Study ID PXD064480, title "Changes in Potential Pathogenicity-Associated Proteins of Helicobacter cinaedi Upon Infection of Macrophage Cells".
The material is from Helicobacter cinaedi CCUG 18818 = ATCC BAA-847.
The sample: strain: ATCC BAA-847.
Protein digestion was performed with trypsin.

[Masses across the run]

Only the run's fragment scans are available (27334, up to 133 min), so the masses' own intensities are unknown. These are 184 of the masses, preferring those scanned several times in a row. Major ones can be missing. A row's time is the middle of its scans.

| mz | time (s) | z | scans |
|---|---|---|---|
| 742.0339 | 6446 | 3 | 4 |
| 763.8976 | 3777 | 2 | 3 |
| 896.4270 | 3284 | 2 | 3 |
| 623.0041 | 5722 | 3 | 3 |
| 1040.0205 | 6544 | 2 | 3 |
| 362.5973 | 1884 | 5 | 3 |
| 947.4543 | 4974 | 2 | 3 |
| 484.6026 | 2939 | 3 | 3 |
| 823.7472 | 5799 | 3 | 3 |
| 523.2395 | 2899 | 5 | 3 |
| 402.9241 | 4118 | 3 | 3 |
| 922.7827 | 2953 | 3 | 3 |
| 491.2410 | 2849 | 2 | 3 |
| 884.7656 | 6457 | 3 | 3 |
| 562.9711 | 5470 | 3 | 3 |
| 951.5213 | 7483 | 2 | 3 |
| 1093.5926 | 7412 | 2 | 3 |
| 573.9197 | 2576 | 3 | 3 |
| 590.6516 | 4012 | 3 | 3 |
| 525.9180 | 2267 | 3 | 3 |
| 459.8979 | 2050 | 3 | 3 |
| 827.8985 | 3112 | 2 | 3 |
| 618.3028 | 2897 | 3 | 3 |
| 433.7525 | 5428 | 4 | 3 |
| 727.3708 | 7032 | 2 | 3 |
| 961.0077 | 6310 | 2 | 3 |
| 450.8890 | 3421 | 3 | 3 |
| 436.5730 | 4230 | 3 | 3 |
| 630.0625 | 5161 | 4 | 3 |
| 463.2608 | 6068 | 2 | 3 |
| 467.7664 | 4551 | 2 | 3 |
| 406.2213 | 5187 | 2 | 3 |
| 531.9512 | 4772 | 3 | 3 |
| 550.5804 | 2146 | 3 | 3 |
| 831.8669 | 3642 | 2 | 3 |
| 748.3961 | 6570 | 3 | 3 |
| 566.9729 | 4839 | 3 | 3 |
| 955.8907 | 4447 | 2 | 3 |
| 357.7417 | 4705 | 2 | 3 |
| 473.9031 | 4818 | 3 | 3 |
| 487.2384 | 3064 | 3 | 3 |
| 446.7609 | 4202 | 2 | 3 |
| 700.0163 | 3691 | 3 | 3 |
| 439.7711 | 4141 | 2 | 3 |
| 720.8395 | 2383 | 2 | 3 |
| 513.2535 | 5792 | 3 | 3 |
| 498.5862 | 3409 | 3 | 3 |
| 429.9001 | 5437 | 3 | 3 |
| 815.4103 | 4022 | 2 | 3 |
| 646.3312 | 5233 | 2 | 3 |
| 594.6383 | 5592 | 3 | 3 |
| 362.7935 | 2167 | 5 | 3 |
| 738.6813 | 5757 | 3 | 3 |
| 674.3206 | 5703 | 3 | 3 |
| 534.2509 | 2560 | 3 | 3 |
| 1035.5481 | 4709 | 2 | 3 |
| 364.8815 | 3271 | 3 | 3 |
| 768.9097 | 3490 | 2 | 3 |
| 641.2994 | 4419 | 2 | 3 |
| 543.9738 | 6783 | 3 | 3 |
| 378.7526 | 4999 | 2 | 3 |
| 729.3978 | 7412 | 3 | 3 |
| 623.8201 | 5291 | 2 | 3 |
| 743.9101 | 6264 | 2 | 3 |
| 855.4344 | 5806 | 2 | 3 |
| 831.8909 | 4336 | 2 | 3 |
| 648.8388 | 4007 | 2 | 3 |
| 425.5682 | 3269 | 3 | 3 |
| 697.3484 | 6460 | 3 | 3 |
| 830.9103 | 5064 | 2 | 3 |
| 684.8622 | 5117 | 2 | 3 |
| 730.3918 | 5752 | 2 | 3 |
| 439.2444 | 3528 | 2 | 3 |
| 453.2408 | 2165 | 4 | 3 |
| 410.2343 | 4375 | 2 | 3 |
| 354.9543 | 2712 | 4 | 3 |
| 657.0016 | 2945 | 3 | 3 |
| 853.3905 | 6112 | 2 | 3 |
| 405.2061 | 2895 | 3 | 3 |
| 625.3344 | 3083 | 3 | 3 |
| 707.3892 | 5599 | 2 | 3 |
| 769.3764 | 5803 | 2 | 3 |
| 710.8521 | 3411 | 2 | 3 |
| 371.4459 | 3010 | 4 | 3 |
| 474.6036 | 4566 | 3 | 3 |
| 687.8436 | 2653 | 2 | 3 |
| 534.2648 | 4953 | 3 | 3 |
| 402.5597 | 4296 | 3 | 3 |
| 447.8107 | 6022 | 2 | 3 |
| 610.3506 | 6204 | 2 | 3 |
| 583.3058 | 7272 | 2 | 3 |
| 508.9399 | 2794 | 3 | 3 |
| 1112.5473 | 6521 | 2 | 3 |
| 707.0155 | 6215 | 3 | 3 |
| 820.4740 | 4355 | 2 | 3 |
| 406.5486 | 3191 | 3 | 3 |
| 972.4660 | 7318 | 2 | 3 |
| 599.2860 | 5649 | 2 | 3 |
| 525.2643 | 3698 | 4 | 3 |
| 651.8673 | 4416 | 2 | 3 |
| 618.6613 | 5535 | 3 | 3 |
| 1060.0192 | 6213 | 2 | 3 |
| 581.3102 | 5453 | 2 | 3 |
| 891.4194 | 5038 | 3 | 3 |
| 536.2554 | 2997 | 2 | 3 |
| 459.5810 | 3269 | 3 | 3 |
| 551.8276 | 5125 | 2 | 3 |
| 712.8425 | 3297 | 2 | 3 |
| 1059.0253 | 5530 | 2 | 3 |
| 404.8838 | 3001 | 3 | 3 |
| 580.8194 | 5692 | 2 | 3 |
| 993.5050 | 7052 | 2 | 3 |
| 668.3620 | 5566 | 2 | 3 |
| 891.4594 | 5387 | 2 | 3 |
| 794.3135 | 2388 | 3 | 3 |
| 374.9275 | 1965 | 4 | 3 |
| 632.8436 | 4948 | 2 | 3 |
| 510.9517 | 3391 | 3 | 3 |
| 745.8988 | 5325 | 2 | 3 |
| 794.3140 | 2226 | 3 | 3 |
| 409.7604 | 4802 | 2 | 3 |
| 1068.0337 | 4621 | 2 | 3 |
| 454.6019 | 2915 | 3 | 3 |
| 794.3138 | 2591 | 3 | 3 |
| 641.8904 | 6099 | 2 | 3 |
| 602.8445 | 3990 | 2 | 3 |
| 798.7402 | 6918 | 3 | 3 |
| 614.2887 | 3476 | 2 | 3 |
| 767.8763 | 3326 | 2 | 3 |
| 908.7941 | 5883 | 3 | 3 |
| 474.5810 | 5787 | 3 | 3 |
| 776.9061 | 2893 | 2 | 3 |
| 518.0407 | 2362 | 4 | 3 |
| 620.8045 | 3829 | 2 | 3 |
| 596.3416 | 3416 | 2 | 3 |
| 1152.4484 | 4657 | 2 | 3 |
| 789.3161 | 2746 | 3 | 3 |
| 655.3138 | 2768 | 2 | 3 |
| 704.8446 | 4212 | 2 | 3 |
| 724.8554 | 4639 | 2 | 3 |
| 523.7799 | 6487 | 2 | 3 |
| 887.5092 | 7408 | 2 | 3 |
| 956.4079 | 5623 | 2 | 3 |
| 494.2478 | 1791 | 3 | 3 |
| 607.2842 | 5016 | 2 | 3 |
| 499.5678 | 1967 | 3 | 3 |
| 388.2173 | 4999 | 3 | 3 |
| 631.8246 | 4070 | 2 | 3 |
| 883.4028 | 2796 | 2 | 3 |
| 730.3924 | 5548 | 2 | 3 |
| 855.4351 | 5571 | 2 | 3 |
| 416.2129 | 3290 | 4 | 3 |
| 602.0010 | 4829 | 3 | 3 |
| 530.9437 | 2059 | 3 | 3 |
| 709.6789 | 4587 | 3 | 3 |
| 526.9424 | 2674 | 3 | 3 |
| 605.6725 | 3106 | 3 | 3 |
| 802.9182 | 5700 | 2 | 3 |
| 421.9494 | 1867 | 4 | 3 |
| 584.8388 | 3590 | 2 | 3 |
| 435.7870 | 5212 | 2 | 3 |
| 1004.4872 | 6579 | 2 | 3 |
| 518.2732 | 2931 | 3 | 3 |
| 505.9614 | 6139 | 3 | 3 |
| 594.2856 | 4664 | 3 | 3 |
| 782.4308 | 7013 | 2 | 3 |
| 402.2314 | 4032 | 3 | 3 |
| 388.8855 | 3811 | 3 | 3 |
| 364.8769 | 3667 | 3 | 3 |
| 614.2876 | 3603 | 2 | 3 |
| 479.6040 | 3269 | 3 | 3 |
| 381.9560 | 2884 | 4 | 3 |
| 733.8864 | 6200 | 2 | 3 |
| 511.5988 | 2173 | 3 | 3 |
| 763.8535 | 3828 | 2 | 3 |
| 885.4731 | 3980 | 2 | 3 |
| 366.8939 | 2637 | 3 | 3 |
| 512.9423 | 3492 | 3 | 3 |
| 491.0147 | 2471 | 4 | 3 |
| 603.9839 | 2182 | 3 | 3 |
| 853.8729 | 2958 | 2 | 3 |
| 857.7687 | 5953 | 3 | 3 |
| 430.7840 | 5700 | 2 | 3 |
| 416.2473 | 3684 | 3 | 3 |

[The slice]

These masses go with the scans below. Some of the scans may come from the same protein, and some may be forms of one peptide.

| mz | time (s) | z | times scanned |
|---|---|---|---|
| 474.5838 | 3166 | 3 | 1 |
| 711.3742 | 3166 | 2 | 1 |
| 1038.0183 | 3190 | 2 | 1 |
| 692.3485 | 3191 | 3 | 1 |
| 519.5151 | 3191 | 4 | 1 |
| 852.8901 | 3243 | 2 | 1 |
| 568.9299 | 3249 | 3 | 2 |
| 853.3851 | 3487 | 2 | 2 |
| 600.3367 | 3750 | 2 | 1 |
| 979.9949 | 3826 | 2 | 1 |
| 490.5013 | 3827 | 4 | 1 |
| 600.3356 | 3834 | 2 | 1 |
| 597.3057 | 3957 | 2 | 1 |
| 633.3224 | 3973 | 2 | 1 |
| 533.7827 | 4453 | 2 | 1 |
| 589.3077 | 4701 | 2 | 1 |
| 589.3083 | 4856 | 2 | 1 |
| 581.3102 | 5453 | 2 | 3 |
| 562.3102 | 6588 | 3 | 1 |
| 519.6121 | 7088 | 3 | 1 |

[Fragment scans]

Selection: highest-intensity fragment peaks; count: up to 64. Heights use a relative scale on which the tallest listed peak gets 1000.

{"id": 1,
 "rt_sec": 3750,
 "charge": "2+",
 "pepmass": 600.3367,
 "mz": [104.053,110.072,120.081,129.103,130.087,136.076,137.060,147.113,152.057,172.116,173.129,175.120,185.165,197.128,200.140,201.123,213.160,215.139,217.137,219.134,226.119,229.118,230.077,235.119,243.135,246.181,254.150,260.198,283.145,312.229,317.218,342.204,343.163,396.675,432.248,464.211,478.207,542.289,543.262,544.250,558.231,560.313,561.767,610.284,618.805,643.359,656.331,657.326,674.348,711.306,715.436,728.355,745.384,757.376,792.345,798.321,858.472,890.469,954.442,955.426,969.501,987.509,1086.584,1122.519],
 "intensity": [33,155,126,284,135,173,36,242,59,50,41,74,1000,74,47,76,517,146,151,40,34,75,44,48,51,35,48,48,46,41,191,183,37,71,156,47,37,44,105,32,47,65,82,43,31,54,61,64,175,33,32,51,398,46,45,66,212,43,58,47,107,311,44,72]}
Explained peaks: y1-H2O (129.10) | y1-NH3 (130.09) | y1 (147.11) | a2 (185.17) | internal VE-CO (201.12) | b2 (213.16) | internal EI-CO (215.14) | internal VE (229.12) | internal EI (243.14) | y2 (260.20) | y3 (317.22) | b3 (342.20) | y4 (432.25) | y5 (560.31) | y6-NH3 (657.33) | y6 (674.35) | y7-NH3 (728.36) | y7 (745.38) | y8 (858.47) | y9-H2O (969.50) | y9 (987.51) | y10 (1086.58)
Top hit: LVEIANQN[Deamidated]GIK, probability 0.99

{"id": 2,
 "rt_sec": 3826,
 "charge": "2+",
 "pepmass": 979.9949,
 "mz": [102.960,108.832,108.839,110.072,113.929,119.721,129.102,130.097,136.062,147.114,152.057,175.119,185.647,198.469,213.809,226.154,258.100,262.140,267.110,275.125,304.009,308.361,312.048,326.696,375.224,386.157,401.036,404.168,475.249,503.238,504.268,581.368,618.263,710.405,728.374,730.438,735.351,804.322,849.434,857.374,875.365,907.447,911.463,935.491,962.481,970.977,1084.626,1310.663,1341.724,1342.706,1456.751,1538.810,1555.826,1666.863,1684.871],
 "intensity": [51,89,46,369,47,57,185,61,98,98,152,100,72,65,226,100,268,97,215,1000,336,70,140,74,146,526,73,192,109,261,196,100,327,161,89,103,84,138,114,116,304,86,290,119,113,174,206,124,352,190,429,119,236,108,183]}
Explained peaks: Imm-H (110.07) | y1-H2O (129.10) | y1 (147.11) | internal PK (226.15) | y2 (262.14) | internal HE (267.11) | b2 (275.13) | y3 (375.22) | b3-H2O (386.16) | b3 (404.17) | b4 (503.24) | y4 (504.27) | internal PKELL (581.37) | b5 (618.26) | internal PKELLE (710.41) | b13++ (728.37) | y6 (730.44) | b7 (804.32) | b15++ (849.43) | b8 (875.37) | y16++ (911.46) | p-H2O++ (970.98) | y9 (1084.63) | y12 (1341.72) | y13 (1456.75) | y14-NH3 (1538.81) | y14 (1555.83) | y15-H2O (1666.86) | y15 (1684.87)
Top hit: HHEVN[Deamidated]GEAPKELLELDK, probability 0.99

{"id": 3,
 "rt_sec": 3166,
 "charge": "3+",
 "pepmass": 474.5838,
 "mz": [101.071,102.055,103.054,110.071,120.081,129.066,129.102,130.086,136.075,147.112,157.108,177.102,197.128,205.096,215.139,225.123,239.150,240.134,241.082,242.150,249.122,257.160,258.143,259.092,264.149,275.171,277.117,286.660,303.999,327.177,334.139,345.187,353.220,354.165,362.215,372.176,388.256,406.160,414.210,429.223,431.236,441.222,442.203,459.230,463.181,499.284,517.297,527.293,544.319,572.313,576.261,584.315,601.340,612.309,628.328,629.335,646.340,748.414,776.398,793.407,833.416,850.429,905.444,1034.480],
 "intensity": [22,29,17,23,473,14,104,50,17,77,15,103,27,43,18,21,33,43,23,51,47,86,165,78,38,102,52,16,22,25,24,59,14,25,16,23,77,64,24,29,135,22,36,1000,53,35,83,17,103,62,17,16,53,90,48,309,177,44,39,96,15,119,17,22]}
Explained peaks: Imm-Q (101.07) | Imm-E (102.06) | Imm-F (120.08) | y1-H2O (129.10) | y1-NH3 (130.09) | y1 (147.11) | internal GF-CO (177.10) | internal GF (205.10) | internal EE-H2O (241.08) | internal IQ (242.15) | internal FE-CO (249.12) | y2-H2O (257.16) | y2-NH3 (258.14) | internal EE (259.09) | y2 (275.17) | internal FE (277.12) | b5++ (286.66) | b3-H2O (327.18) | internal GFE (334.14) | b3 (345.19) | internal EEI-H2O (354.17) | internal EEI (372.18) | y3 (388.26) | internal FEE (406.16) | a4 (431.24) | b4-H2O (441.22) | b4-NH3 (442.20) | b4 (459.23) | internal GFEE (463.18) | y4-H2O (499.28) | y4 (517.30) | a5 (544.32) | b5 (572.31) | a6 (601.34) | b6-NH3 (612.31) | y5-H2O (628.33) | b6 (629.34) | y5 (646.34) | b7 (776.40) | y6 (793.41) | y7 (850.43) | b8 (905.44) | b9 (1034.48)
Top hit: RTSNLGFEEIQK, probability 0.99

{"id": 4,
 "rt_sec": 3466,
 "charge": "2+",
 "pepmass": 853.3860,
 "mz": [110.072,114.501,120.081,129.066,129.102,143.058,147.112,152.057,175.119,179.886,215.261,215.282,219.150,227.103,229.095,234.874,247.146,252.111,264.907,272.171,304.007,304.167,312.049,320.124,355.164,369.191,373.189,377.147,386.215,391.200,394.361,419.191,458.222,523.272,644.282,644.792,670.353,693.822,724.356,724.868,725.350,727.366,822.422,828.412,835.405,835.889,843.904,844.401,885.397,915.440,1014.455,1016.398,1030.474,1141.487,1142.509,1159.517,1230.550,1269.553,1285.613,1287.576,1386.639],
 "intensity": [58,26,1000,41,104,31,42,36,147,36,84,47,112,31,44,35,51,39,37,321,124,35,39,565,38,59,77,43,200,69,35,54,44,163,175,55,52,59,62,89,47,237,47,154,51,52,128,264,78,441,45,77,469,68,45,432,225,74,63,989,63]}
Explained peaks: Imm-H (110.07) | Imm-F (120.08) | internal GA (129.07) | y1 (175.12) | internal FV-CO (219.15) | internal FV (247.15) | internal HN (252.11) | y2 (272.17) | internal FVG (304.17) | b3 (320.12) | y3-NH3 (369.19) | y3 (386.22) | a4 (391.20) | b4 (419.19) | y8++ (458.22) | y4 (523.27) | y12++ (644.28) | y5 (670.35) | y13++ (693.82) | y6 (727.37) | y7 (828.41) | y8 (915.44) | y9 (1030.47) | y10-H2O (1141.49) | y10 (1159.52) | y11 (1230.55) | y12-H2O (1269.55) | y12 (1287.58) | y13 (1386.64)
Top hit: GDFVGAEN[Deamidated]STGFHNPR, probability 0.99

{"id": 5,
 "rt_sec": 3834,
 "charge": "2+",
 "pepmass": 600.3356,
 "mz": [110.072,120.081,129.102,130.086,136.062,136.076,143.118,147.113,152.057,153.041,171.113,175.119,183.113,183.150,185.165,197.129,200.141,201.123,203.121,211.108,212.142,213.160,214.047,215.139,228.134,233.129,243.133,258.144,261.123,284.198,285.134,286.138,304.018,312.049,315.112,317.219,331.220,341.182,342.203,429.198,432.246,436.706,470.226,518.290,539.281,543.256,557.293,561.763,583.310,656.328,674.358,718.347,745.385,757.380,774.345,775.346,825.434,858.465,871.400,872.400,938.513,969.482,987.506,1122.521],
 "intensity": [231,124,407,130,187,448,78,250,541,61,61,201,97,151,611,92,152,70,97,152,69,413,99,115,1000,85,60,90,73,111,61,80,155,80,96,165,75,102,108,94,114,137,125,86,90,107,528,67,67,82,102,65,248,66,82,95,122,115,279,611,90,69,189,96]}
Same precursor as scan 1. Shared peaks include that scan's b2, b3, y1, y3, y4, y7, y8 and y9.
Explained peaks: y1-H2O (129.10) | y1-NH3 (130.09) | y1 (147.11) | a2 (185.17) | b2 (213.16) | internal N[Deamidated]GI (286.14) | y3 (317.22) | b3 (342.20) | y4 (432.25) | y7 (745.39) | y8 (858.47) | y9 (987.51)
Top hit: LVEIANQN[Deamidated]GIK, probability 0.98

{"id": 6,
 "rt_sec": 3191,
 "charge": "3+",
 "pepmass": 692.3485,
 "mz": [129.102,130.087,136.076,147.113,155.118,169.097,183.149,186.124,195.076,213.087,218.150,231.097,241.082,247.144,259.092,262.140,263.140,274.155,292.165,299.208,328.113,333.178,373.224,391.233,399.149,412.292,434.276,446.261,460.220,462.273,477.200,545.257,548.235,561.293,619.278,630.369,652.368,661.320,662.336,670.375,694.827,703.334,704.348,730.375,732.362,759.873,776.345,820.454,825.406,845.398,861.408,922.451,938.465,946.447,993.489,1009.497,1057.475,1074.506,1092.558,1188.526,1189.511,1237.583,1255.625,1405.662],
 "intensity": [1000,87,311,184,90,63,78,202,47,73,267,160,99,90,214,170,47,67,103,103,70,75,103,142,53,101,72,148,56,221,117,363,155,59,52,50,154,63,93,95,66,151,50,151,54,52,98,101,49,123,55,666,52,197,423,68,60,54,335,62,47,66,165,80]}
Explained peaks: y1-H2O (129.10) | y1-NH3 (130.09) | Imm-Y (136.08) | y1 (147.11) | y2 (218.15) | a2 (231.10) | b2-H2O (241.08) | b2 (259.09) | internal LGK (299.21) | internal PDD (328.11) | y3 (333.18) | internal PDDA (399.15) | internal LGKL (412.29) | internal PAYQ (460.22) | y5 (545.26) | b6-H2O (652.37) | b6 (670.38) | y13-NH3++ (694.83) | y13++ (703.33) | y7 (730.38) | y14++ (759.87) | b8-H2O (820.45) | y8 (845.40) | y9 (946.45) | y10-NH3 (1057.48) | y10 (1074.51) | y11 (1237.58) | y13 (1405.66)
Top hit: EELGKLPAYQTDGKPDDAK, probability 0.99
Probably mixed in: KYVAPYTDAIDK, 2+, precursor 692.36. Ions: y2 (262.14) | b2 (292.17) | b3 (391.23) | y4 (446.26) | b4 (462.27) | y6 (662.34) | y8 (922.45) | b8 (938.47) | y9 (993.49) | b9 (1009.50) | y10 (1092.56) | y11 (1255.63)

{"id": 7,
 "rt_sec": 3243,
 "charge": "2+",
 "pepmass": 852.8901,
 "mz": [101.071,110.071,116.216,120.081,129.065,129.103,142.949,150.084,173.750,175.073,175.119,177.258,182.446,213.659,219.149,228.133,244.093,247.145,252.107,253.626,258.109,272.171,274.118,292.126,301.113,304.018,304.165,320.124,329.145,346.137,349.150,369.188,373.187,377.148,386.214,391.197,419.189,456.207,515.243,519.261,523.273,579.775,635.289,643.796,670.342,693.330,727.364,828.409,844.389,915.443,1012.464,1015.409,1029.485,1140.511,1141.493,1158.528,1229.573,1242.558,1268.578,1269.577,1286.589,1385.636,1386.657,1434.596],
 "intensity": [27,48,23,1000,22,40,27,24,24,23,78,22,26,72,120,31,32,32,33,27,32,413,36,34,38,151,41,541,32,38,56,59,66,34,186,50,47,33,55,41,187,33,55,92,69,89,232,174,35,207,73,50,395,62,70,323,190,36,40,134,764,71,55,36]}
Against scan 4, the neutral mass is about 0.99 Da lighter. The peaks in common include that scan's y1, y2, y3, y4, y5, y6, y7 and y8. Moved by the same mass, divided by the ion's charge: that scan's y9 to 1029.49, y10 to 1158.53, y11 to 1229.57, y12 to 1286.59, y12++ to 643.80.
Explained peaks: internal GA-CO (101.07) | Imm-H (110.07) | Imm-F (120.08) | internal GA (129.07) | y1 (175.12) | internal FV-CO (219.15) | internal VGA (228.13) | internal EN (244.09) | internal FV (247.15) | internal HN (252.11) | internal GAE (258.11) | y2 (272.17) | a3 (292.13) | internal FVG (304.17) | b3 (320.12) | y3-NH3 (369.19) | y3 (386.21) | a4 (391.20) | b4 (419.19) | y9++ (515.24) | y4 (523.27) | y12-NH3++ (635.29) | y12++ (643.80) | y5 (670.34) | y13++ (693.33) | y6 (727.36) | y7 (828.41) | y8 (915.44) | y9-NH3 (1012.46) | y9 (1029.49) | y10-H2O (1140.51) | y10-NH3 (1141.49) | y10 (1158.53) | y11 (1229.57) | y12-H2O (1268.58) | y12 (1286.59)
Top hit: GDFVGAENSTGFHNPR, probability 0.99

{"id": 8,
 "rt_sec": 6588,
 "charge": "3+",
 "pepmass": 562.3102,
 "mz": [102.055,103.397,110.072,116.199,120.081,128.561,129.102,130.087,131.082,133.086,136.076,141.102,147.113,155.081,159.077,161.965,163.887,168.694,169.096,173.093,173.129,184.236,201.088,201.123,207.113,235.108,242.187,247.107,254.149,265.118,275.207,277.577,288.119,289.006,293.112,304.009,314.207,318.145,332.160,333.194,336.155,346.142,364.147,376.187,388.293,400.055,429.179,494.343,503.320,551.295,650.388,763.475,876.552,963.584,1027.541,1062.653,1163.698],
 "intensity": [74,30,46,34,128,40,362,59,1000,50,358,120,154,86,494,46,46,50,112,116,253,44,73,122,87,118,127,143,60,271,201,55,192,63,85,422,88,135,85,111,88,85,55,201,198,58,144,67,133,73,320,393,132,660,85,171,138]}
Explained peaks: Imm-E (102.06) | Imm-F (120.08) | y1-H2O (129.10) | y1-NH3 (130.09) | a2 (131.08) | Imm-Y (136.08) | y1 (147.11) | internal AT-H2O (155.08) | b2 (159.08) | internal AT (173.09) | internal TV-CO (173.13) | internal AE (201.09) | internal TV (201.12) | internal YA-CO (207.11) | internal YA (235.11) | internal IK (242.19) | internal EY-CO (265.12) | y2 (275.21) | b3 (288.12) | internal EY (293.11) | internal SLI (314.21) | internal YAT-H2O (318.15) | internal YAT (336.16) | internal AEY-H2O (346.14) | internal AEY (364.15) | internal IFD (376.19) | y3 (388.29) | y4 (503.32) | y5 (650.39) | y6 (763.48) | y7 (876.55) | y8 (963.58) | y9 (1062.65) | y10 (1163.70)
Top hit: SAEYATVSLIFDIKK, probability 0.99

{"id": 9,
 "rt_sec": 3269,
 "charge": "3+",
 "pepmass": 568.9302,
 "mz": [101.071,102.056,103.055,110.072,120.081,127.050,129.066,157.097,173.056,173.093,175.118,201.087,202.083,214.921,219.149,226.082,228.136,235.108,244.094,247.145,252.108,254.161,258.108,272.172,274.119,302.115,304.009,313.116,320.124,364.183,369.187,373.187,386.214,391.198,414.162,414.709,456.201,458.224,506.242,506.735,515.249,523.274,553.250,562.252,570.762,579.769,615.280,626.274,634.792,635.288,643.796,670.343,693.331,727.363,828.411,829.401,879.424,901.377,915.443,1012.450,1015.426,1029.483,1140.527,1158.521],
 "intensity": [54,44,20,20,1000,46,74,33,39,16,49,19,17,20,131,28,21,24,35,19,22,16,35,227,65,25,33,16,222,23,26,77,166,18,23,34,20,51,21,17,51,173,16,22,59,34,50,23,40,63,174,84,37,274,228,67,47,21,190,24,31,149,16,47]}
The same neutral mass as scan 7, at another charge and at about the same time. The peaks in common include that scan's y6, y7, y8, y9, y9++, y10, y12++ and y13++.
Explained peaks: internal GA-CO (101.07) | Imm-E (102.06) | Imm-H (110.07) | Imm-F (120.08) | internal GA (129.07) | internal VG (157.10) | b2 (173.06) | internal AE-CO (173.09) | y1 (175.12) | internal AE (201.09) | internal NS (202.08) | internal FV-CO (219.15) | internal EN-H2O (226.08) | internal VGA (228.14) | internal EN (244.09) | internal FV (247.15) | internal HN (252.11) | y2-H2O (254.16) | internal GAE (258.11) | y2 (272.17) | b3-H2O (302.12) | b3 (320.12) | y6++ (364.18) | y3-NH3 (369.19) | y3 (386.21) | y7++ (414.71) | internal GFHN (456.20) | y8++ (458.22) | y4-NH3 (506.24) | y9-NH3++ (506.74) | y9++ (515.25) | y4 (523.27) | y10-H2O++ (570.76) | y10++ (579.77) | y11++ (615.28) | y12-H2O++ (634.79) | y12-NH3++ (635.29) | y12++ (643.80) | y5 (670.34) | y13++ (693.33) | y6 (727.36) | y7 (828.41) | y8 (915.44) | y9-NH3 (1012.45) | y9 (1029.48) | y10-H2O (1140.53) | y10 (1158.52)
Top hit: GDFVGAENSTGFHNPR, probability 0.99

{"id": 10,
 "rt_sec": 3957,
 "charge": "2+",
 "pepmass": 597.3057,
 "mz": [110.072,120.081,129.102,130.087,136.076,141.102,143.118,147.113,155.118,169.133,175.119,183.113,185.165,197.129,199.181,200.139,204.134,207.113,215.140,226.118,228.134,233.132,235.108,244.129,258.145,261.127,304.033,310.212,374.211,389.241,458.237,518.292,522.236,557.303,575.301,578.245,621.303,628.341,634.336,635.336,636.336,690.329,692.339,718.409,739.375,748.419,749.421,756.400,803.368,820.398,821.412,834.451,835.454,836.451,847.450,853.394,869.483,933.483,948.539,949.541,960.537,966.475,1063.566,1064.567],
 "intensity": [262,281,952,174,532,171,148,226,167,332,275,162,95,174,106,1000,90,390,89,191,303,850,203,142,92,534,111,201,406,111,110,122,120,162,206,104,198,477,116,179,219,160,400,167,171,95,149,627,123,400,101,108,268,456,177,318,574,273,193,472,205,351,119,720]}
Explained peaks: y1 (175.12) | b2-CH4SO (197.13) | a2 (233.13) | b2 (261.13) | b3-CH4SO (310.21) | b3 (374.21) | y8-H2O++ (458.24) | y4 (522.24) | y5-CH4SO (557.30) | y5 (621.30) | y6-CH4SO (628.34) | y6 (692.34) | y7-CH4SO (756.40) | y7-NH3 (803.37) | y7 (820.40) | y8-CH4SO (869.48) | y8 (933.48)
Top hit: M[Oxidation]LLQAVEM[Oxidation]AR, probability 0.99

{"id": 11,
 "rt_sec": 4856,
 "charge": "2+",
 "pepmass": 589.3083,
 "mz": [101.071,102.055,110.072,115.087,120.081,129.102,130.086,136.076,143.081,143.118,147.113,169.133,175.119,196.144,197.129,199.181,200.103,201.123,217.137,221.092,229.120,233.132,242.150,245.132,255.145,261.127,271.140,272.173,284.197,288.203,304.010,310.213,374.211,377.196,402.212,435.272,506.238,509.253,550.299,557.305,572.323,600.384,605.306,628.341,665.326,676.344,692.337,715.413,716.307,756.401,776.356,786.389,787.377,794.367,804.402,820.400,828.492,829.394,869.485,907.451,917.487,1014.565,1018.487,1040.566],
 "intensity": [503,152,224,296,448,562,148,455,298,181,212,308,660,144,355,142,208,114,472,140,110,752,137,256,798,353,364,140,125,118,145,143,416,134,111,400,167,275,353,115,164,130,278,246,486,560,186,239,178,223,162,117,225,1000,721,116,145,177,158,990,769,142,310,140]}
Against scan 10, this peptide measures about 15.99 Da lighter. Recurring here: scan 10's b2, b3 and y1. Shifted by that mass: that scan's y4 to 506.24, y5 to 605.31, y6 to 676.34, y7 to 804.40, y8 to 917.49.
Explained peaks: Imm-Q (101.07) | Imm-E (102.06) | y1 (175.12) | b2-CH4SO (197.13) | a2 (233.13) | b2 (261.13) | b3-CH4SO (310.21) | b3 (374.21) | y3 (377.20) | y4 (506.24) | p-CH4SO++ (557.31) | y5 (605.31) | y6 (676.34) | y7-H2O (786.39) | y7-NH3 (787.38) | y7 (804.40) | y8 (917.49)
Top hit: M[Oxidation]LLQAVEMAR, probability 0.99
Probably mixed in: AAQIEDDFLR, 2+, precursor 589.30. Ions: b2 (143.08) | b3 (271.14) | y2 (288.20) | y3 (435.27) | y4 (550.30) | y5 (665.33) | y6 (794.37) | y7 (907.45)

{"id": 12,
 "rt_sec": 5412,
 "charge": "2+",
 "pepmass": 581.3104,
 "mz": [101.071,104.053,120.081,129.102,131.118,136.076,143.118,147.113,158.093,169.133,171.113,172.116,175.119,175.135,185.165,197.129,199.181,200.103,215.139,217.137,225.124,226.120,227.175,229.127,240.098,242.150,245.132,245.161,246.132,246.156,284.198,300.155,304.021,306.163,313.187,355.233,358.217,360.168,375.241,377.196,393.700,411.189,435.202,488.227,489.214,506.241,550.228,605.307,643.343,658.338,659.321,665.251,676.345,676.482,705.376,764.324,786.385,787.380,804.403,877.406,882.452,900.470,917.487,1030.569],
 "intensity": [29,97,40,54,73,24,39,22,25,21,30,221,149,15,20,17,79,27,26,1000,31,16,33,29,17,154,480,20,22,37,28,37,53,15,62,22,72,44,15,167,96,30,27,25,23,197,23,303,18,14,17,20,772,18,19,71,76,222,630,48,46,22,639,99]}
Relative to scan 11, this peptide measures about 16.00 Da lighter. The peaks in common include scan 11's y1, y3, y4, y5, y6, y7 and y8. Shifted by that mass: scan 11's b2 to 245.13, b3 to 358.22.
Explained peaks: Imm-Q (101.07) | Imm-M (104.05) | internal AV-CO (143.12) | y1-NH3 (158.09) | internal AV (171.11) | y1 (175.12) | internal LL-CO (199.18) | internal QA (200.10) | a2 (217.14) | internal LL (227.18) | y2-NH3 (229.13) | internal LQ (242.15) | b2 (245.13) | y2 (246.16) | internal AVE (300.16) | internal LQA (313.19) | internal LLQ (355.23) | b3 (358.22) | y3-NH3 (360.17) | y3 (377.20) | y7-H2O++ (393.70) | y4-H2O (488.23) | y4-NH3 (489.21) | y4 (506.24) | y5 (605.31) | y6-H2O (658.34) | y6-NH3 (659.32) | y6 (676.35) | y7-H2O (786.39) | y7-NH3 (787.38) | y7 (804.40) | y8 (917.49) | y9 (1030.57)
Top hit: MLLQAVEMAR, probability 0.99

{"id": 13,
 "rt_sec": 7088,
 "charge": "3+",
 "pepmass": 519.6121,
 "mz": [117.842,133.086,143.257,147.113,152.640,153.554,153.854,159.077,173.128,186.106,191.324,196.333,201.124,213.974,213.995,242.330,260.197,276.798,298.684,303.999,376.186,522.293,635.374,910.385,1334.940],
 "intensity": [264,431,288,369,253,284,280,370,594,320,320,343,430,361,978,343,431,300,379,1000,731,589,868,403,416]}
Relative to scan 8, this peptide measures about 128.09 Da lighter. The peaks in common include scan 8's b2 and y1. Shifted by that mass: scan 8's y3 to 260.20 (y2 here), y5 to 522.29 (y4 here), y6 to 635.37 (y5 here).
Explained peaks: y1 (147.11) | b2 (159.08) | y2 (260.20) | internal IFD (376.19) | y4 (522.29) | y5 (635.37)
Top hit: SAEYATVSLIFDIK, probability 0.90

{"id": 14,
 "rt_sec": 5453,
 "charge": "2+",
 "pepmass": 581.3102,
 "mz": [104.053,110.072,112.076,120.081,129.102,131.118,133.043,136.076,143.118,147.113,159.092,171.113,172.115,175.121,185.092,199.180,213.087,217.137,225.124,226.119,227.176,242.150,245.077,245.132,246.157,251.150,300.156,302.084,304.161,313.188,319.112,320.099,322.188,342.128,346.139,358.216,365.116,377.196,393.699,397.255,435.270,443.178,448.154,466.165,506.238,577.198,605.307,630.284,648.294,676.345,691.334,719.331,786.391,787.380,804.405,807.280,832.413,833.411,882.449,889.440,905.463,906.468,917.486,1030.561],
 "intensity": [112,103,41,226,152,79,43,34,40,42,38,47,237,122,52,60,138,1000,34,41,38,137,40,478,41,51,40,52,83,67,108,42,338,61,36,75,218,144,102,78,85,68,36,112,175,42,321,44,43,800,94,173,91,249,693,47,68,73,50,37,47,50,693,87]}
The same precursor as scan 12. The peaks in common include scan 12's y2, y3, y4, y5, y6, y7, y8 and y9.
Explained peaks: Imm-M (104.05) | internal AV-CO (143.12) | internal AV (171.11) | y1 (175.12) | internal LL-CO (199.18) | a2 (217.14) | internal LL (227.18) | internal LQ (242.15) | b2 (245.13) | y2 (246.16) | internal AVE (300.16) | internal LQA (313.19) | b3 (358.22) | y3 (377.20) | y7-H2O++ (393.70) | y4 (506.24) | y5 (605.31) | y6 (676.35) | y7-H2O (786.39) | y7-NH3 (787.38) | y7 (804.41) | y8 (917.49) | y9 (1030.56)
Top hit: MLLQAVEMAR, probability 0.99

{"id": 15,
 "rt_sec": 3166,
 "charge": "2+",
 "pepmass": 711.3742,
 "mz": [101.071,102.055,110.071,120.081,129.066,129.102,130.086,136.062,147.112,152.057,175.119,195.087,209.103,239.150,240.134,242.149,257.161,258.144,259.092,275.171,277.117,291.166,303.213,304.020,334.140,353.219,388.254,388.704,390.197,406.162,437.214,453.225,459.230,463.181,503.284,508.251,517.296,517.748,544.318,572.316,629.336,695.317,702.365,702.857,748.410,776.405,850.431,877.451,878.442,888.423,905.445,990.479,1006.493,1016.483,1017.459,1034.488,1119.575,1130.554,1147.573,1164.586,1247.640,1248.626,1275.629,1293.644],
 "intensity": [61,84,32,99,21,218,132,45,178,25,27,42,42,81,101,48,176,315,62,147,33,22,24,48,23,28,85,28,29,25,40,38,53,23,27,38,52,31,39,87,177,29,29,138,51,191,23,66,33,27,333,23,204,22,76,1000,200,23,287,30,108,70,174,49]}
Same neutral mass as scan 3, at another charge and at about the same time. The peaks in common include scan 3's b7, b8, b9, y1, y2, y3, y4 and y7.
Explained peaks: Imm-Q (101.07) | Imm-E (102.06) | Imm-F (120.08) | y1-H2O (129.10) | y1-NH3 (130.09) | y1 (147.11) | internal IQ (242.15) | y2-H2O (257.16) | y2-NH3 (258.14) | internal EE (259.09) | y2 (275.17) | internal FE (277.12) | internal GFE (334.14) | y3 (388.25) | b7++ (388.70) | internal FEE (406.16) | b8++ (453.23) | b4 (459.23) | internal GFEE (463.18) | y4 (517.30) | b9++ (517.75) | a5 (544.32) | b5 (572.32) | b6 (629.34) | p-H2O++ (702.37) | p-NH3++ (702.86) | a7 (748.41) | b7 (776.41) | y7 (850.43) | a8 (877.45) | b8-NH3 (888.42) | b8 (905.45) | a9 (1006.49) | b9-H2O (1016.48) | b9-NH3 (1017.46) | b9 (1034.49) | a10 (1119.58) | b10-NH3 (1130.55) | b10 (1147.57) | y10 (1164.59) | a11 (1247.64) | b11 (1275.63)
Top hit: RTSNLGFEEIQK, probability 0.99

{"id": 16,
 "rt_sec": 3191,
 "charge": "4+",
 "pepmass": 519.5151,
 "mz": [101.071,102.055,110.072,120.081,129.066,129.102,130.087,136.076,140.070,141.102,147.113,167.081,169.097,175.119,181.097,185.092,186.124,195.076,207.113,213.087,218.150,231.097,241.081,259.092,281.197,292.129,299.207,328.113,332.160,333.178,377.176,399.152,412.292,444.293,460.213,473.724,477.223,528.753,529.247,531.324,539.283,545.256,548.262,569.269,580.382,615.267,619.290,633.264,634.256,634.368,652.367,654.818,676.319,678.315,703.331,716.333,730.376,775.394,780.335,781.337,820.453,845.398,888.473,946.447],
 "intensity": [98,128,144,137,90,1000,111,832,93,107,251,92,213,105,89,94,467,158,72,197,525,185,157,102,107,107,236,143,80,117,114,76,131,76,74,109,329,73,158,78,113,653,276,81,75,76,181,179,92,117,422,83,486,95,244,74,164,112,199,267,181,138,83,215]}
Same neutral mass as scan 6, at another charge and at about the same time. Recurring here: scan 6's y1, y2, y3, y5, y7, y8, y9 and y13++.
Explained peaks: Imm-Q (101.07) | a1 (102.06) | y1-H2O (129.10) | y1-NH3 (130.09) | Imm-Y (136.08) | internal PA-CO (141.10) | y1 (147.11) | internal PA (169.10) | internal PD-CO (185.09) | internal GK (186.12) | internal PD (213.09) | y2 (218.15) | a2 (231.10) | b2-H2O (241.08) | b2 (259.09) | internal YQ (292.13) | internal LGK (299.21) | internal PDD (328.11) | internal PAY (332.16) | y3 (333.18) | internal PDDA (399.15) | internal LGKL (412.29) | y9++ (473.72) | y10-H2O++ (528.75) | y10-NH3++ (529.25) | b5-H2O (539.28) | y5 (545.26) | y11++ (619.29) | b6-H2O (652.37) | y12++ (654.82) | y13++ (703.33) | y7 (730.38) | b8-H2O (820.45) | y8 (845.40) | y9 (946.45)
Top hit: EELGKLPAYQTDGKPDDAK, probability 0.99
Probably mixed in: VM[Oxidation]RDDFVGAAGMNR, 3+, precursor 518.91. Ions: y1 (175.12) | y4 (477.22) | y5 (548.26) | b5 (633.26) | y7 (676.32) | b6 (780.34)

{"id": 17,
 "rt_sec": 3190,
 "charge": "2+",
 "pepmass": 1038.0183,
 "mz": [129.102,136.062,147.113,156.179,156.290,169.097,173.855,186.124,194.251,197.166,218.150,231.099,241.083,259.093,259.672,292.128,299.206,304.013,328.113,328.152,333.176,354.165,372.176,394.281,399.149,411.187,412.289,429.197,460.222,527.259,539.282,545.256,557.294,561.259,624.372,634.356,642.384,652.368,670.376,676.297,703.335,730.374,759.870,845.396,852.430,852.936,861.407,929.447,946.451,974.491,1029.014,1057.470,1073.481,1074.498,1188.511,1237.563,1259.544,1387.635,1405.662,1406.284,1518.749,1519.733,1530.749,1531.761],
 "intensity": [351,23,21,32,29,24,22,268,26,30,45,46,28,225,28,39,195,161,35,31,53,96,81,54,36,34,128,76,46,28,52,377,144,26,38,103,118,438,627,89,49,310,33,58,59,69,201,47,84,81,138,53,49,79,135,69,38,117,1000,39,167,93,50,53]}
Same neutral mass as scan 6, in a different charge state and at about the same time. Recurring here: scan 6's y7, y8, y9, y10, y11, y13, y13++ and y14++.
Explained peaks: y1-H2O (129.10) | y1 (147.11) | internal PA (169.10) | internal GK (186.12) | y2 (218.15) | a2 (231.10) | b2-H2O (241.08) | b2 (259.09) | internal YQ (292.13) | internal LGK (299.21) | internal PDD (328.11) | y3 (333.18) | b3-H2O (354.17) | b3 (372.18) | internal PDDA (399.15) | b4-H2O (411.19) | internal LGKL (412.29) | b4 (429.20) | internal PAYQ (460.22) | b5-H2O (539.28) | y5 (545.26) | b5 (557.29) | a6 (642.38) | b6-H2O (652.37) | b6 (670.38) | internal PAYQTD (676.30) | y13++ (703.34) | y7 (730.37) | y14++ (759.87) | y8 (845.40) | y16++ (852.43) | y16++ 13C (852.94) | b17++ (929.45) | y9 (946.45) | p-H2O++ (1029.01) | y10-NH3 (1057.47) | y10 (1074.50) | y11 (1237.56) | y13-H2O (1387.64) | y13 (1405.66) | y14 (1518.75)
Top hit: EELGKLPAYQTDGKPDDAK, probability 0.99

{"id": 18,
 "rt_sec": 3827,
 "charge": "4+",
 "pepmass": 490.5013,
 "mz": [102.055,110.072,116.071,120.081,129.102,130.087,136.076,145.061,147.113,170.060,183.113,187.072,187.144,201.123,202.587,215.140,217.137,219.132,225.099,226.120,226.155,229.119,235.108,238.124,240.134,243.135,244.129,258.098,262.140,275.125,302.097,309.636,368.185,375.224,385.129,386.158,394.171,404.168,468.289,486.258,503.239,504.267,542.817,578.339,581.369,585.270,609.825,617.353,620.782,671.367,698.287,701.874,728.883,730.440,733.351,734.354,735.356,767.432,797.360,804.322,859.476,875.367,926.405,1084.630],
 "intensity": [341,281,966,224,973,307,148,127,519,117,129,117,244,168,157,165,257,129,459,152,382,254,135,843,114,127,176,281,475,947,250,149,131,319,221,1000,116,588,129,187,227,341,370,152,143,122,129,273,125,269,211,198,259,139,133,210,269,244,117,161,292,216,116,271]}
Same neutral mass as scan 2, in a different charge state and at about the same time. Recurring here: scan 2's b7, b8, y1, y2, y3, y4, y6 and y9.
Explained peaks: Imm-E (102.06) | Imm-H (110.07) | y1-H2O (129.10) | y1-NH3 (130.09) | y1 (147.11) | internal GE (187.07) | internal EV-CO (201.12) | b3++ (202.59) | internal EL-CO (215.14) | internal PK (226.16) | internal EV (229.12) | internal EL (243.14) | y2-H2O (244.13) | y2 (262.14) | b2 (275.13) | internal N[Deamidated]GE (302.10) | b5++ (309.64) | y3 (375.22) | b3-H2O (386.16) | b3 (404.17) | y13+++ (486.26) | b4 (503.24) | y4 (504.27) | y9++ (542.82) | y10++ (578.34) | internal PKELL (581.37) | y5 (617.35) | y12++ (671.37) | y13++ (728.88) | y6 (730.44) | b7 (804.32) | y7 (859.48) | b8 (875.37) | y9 (1084.63)
Top hit: HHEVN[Deamidated]GEAPKELLELDK, probability 0.99

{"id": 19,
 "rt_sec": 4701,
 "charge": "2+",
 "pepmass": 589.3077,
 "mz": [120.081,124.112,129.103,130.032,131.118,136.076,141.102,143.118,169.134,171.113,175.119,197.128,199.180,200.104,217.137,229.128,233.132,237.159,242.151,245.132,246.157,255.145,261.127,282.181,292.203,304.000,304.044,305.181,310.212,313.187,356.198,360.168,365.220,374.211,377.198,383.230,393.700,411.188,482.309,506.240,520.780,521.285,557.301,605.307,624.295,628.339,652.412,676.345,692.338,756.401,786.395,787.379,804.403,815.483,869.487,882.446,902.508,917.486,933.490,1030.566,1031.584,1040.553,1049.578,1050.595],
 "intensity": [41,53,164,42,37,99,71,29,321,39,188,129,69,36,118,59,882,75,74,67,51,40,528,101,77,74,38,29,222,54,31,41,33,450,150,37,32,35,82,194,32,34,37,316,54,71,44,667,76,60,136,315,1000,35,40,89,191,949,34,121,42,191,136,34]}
The same precursor as scan 11, but 3 min earlier. Shared peaks include scan 11's b3, y1, y3, y4, y5, y6, y7 and y8.
Explained peaks: internal AV-CO (143.12) | internal AV (171.11) | y1 (175.12) | b2-CH4SO (197.13) | internal QA (200.10) | y2-NH3 (229.13) | a2 (233.13) | internal LQ (242.15) | y2 (246.16) | b2 (261.13) | b3-CH4SO (310.21) | internal LQA (313.19) | b3-H2O (356.20) | y3-NH3 (360.17) | b3 (374.21) | y3 (377.20) | y7-H2O++ (393.70) | y4 (506.24) | y5 (605.31) | y6 (676.35) | y7-H2O (786.40) | y7-NH3 (787.38) | y7 (804.40) | y8 (917.49) | y9 (1030.57)
Top hit: M[Oxidation]LLQAVEMAR, probability 0.99

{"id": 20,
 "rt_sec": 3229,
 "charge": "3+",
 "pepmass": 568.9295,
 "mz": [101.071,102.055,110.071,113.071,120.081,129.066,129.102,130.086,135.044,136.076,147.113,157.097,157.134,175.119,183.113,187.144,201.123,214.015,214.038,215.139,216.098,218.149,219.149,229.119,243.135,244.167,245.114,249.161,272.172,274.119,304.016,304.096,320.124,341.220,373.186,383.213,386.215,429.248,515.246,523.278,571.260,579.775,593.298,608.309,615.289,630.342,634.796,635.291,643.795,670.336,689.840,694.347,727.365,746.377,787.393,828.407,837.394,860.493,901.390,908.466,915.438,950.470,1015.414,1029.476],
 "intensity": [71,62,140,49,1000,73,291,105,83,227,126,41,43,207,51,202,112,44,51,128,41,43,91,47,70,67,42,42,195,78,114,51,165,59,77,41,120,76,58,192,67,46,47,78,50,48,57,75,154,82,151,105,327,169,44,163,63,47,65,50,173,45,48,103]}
The same neutral mass as scan 7, in a different charge state and at about the same time. Recurring here: that scan's y4, y5, y6, y7, y8, y9, y9++ and y12++.
Explained peaks: internal GA-CO (101.07) | Imm-E (102.06) | Imm-H (110.07) | Imm-F (120.08) | internal GA (129.07) | internal VG-CO (129.10) | internal VG (157.10) | y1 (175.12) | y2 (272.17) | b3 (320.12) | y3 (386.22) | y9++ (515.25) | y4 (523.28) | y10-NH3++ (571.26) | y10++ (579.78) | y11++ (615.29) | y12-H2O++ (634.80) | y12-NH3++ (635.29) | y12++ (643.80) | y5 (670.34) | y6 (727.37) | y7 (828.41) | y8 (915.44) | y9 (1029.48)
Top hit: GDFVGAENSTGFHNPR, probability 0.99

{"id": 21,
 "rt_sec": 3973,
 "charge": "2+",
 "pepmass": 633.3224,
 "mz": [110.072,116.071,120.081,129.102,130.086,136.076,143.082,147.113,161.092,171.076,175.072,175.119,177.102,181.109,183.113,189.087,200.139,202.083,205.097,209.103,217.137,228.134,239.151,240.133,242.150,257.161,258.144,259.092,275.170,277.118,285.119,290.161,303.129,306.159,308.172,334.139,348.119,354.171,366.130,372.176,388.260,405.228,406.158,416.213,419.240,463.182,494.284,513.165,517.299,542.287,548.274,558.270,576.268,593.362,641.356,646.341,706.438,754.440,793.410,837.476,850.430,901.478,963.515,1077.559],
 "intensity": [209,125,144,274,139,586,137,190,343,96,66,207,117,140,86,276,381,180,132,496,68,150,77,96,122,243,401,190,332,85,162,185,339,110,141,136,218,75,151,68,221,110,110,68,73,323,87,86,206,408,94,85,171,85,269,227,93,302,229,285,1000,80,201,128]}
Relative to scan 3, this peptide measures about 156.10 Da lighter. Shared peaks include scan 3's y1, y2, y3, y4, y5, y6 and y7. Shifted by that mass: scan 3's b3 to 189.09 (b2 here), b4 to 303.13 (b3 here), b5 to 416.21 (b4 here).
Explained peaks: Imm-F (120.08) | y1-H2O (129.10) | y1-NH3 (130.09) | y1 (147.11) | a2 (161.09) | b2-H2O (171.08) | b2 (189.09) | y2-H2O (257.16) | y2-NH3 (258.14) | y2 (275.17) | b3-H2O (285.12) | b3 (303.13) | internal GFE (334.14) | internal EEI (372.18) | y3 (388.26) | internal FEE (406.16) | b4 (416.21) | internal GFEE (463.18) | y4 (517.30) | y5 (646.34) | y6 (793.41) | y7 (850.43) | y8 (963.52) | y9 (1077.56)
Top hit: TSNLGFEEIQK, probability 0.99

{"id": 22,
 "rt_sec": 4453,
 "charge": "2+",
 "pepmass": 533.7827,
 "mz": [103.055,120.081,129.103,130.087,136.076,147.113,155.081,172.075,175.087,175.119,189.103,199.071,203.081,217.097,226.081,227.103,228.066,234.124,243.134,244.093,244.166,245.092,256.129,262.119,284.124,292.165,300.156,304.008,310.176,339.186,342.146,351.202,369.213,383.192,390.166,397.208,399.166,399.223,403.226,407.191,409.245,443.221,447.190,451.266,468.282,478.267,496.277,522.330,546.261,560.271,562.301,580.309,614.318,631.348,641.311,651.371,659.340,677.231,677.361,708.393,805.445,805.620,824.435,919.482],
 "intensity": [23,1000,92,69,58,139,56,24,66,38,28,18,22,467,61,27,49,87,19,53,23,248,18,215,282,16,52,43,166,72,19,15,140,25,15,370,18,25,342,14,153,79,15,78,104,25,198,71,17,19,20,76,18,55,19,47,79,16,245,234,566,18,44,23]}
Explained peaks: Imm-F (120.08) | y1-H2O (129.10) | y1-NH3 (130.09) | Imm-Y (136.08) | y1 (147.11) | internal PG (155.08) | a2 (234.12) | internal EI (243.13) | b2-NH3 (245.09) | b2 (262.12) | internal PGE (284.12) | y2-H2O (292.17) | internal GEI (300.16) | y2 (310.18) | b3-NH3 (342.15) | internal PGEI (397.21) | b4-NH3 (399.17) | internal GEIV (399.22) | y7++ (403.23) | y3 (409.25) | internal PGEIV (496.28) | y4 (522.33) | y5 (651.37) | internal PGEIVY (659.34) | y6 (708.39) | y7 (805.45) | y8 (919.48)
Top hit: FNPGEIVYK, probability 0.99

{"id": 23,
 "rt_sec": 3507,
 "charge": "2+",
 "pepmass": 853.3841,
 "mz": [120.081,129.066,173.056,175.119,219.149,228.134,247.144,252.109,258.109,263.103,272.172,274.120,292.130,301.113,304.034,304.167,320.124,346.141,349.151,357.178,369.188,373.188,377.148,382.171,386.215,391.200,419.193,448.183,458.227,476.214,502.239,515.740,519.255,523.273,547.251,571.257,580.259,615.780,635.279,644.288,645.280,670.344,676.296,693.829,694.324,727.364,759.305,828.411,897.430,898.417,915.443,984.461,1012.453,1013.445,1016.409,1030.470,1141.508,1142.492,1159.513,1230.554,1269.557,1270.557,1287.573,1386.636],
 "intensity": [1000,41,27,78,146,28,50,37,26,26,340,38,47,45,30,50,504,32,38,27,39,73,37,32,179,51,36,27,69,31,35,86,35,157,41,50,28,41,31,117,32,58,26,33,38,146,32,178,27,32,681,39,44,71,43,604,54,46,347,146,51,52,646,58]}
Same precursor as scan 4. Shared peaks include scan 4's y8++, y9, y10, y11, y12, y12++, y13 and y13++.
Explained peaks: Imm-F (120.08) | internal GA (129.07) | b2 (173.06) | y1 (175.12) | internal FV-CO (219.15) | internal VGA (228.13) | internal FV (247.14) | internal HN (252.11) | internal GAE (258.11) | internal DF (263.10) | y2 (272.17) | a3 (292.13) | internal FVG (304.17) | b3 (320.12) | internal VGAE (357.18) | y3-NH3 (369.19) | y3 (386.22) | a4 (391.20) | b4 (419.19) | y8++ (458.23) | b5 (476.21) | y9++ (515.74) | a6 (519.26) | y4 (523.27) | b6 (547.25) | y10-H2O++ (571.26) | y10++ (580.26) | y11++ (615.78) | y12-H2O++ (635.28) | y12++ (644.29) | y5 (670.34) | b7 (676.30) | y13++ (693.83) | y6 (727.36) | y7 (828.41) | y8-H2O (897.43) | y8-NH3 (898.42) | y8 (915.44) | y9-H2O (1012.45) | y9-NH3 (1013.45) | y9 (1030.47) | y10-H2O (1141.51) | y10-NH3 (1142.49) | y10 (1159.51) | y11 (1230.55) | y12-H2O (1269.56) | y12-H2O 13C (1270.56) | y12 (1287.57) | y13 (1386.64)
Top hit: GDFVGAEN[Deamidated]STGFHNPR, probability 0.99

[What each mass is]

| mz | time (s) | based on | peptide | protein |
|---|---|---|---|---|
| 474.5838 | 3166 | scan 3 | RTSNLGFEEIQK | nitrite reductase (cytochrome; ammonia-forming) (A0AAI8MI23) |
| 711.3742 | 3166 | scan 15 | RTSNLGFEEIQK | nitrite reductase (cytochrome; ammonia-forming) (A0AAI8MI23) |
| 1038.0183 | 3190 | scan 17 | EELGKLPAYQTDGKPDDAK | nitrite reductase (cytochrome; ammonia-forming) (A0AAI8MI23) |
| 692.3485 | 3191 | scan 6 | EELGKLPAYQTDGKPDDAK | nitrite reductase (cytochrome; ammonia-forming) (A0AAI8MI23) |
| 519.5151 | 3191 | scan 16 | EELGKLPAYQTDGKPDDAK | nitrite reductase (cytochrome; ammonia-forming) (A0AAI8MI23) |
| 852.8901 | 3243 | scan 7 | GDFVGAENSTGFHNPR | nitrite reductase (cytochrome; ammonia-forming) (A0AAI8MI23) |
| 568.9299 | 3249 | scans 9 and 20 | GDFVGAENSTGFHNPR | nitrite reductase (cytochrome; ammonia-forming) (A0AAI8MI23) |
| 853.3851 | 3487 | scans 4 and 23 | GDFVGAEN[Deamidated]STGFHNPR | nitrite reductase (cytochrome; ammonia-forming) (A0AAI8MI23) |
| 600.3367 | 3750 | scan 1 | LVEIANQN[Deamidated]GIK | nitrite reductase (cytochrome; ammonia-forming) (A0AAI8MI23) |
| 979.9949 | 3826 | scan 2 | HHEVN[Deamidated]GEAPKELLELDK | nitrite reductase (cytochrome; ammonia-forming) (A0AAI8MI23) |
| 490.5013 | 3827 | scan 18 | HHEVN[Deamidated]GEAPKELLELDK | nitrite reductase (cytochrome; ammonia-forming) (A0AAI8MI23) |
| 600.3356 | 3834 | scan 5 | LVEIANQN[Deamidated]GIK | nitrite reductase (cytochrome; ammonia-forming) (A0AAI8MI23) |
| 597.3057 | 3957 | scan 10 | M[Oxidation]LLQAVEM[Oxidation]AR | nitrite reductase (cytochrome; ammonia-forming) (A0AAI8MI23) |
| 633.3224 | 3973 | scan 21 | TSNLGFEEIQK | nitrite reductase (cytochrome; ammonia-forming) (A0AAI8MI23) |
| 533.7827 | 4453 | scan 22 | FNPGEIVYK | nitrite reductase (cytochrome; ammonia-forming) (A0AAI8MI23) |
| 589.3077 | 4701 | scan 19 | M[Oxidation]LLQAVEMAR | nitrite reductase (cytochrome; ammonia-forming) (A0AAI8MI23) |
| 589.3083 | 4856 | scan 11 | M[Oxidation]LLQAVEMAR | nitrite reductase (cytochrome; ammonia-forming) (A0AAI8MI23) |
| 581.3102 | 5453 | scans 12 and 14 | MLLQAVEMAR | nitrite reductase (cytochrome; ammonia-forming) (A0AAI8MI23) |
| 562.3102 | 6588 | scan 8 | SAEYATVSLIFDIKK | nitrite reductase (cytochrome; ammonia-forming) (A0AAI8MI23) |
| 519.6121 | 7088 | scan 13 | SAEYATVSLIFDIK | nitrite reductase (cytochrome; ammonia-forming) (A0AAI8MI23) |

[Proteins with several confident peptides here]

- Scans 1, 2, 3, 4, 5, 6, 7, 8, 9, 10, 11, 12, 13, 14, 15, 16, 17, 18, 19, 20, 21, 22 and 23: 10 peptides of nitrite reductase (cytochrome; ammonia-forming) (HCBAA847_0635, A0AAI8MI23). These scans cover residues 442-456, 459-477, 496-511, 516-525, 531-541, 544-564 and 579-595 of its 616 residues.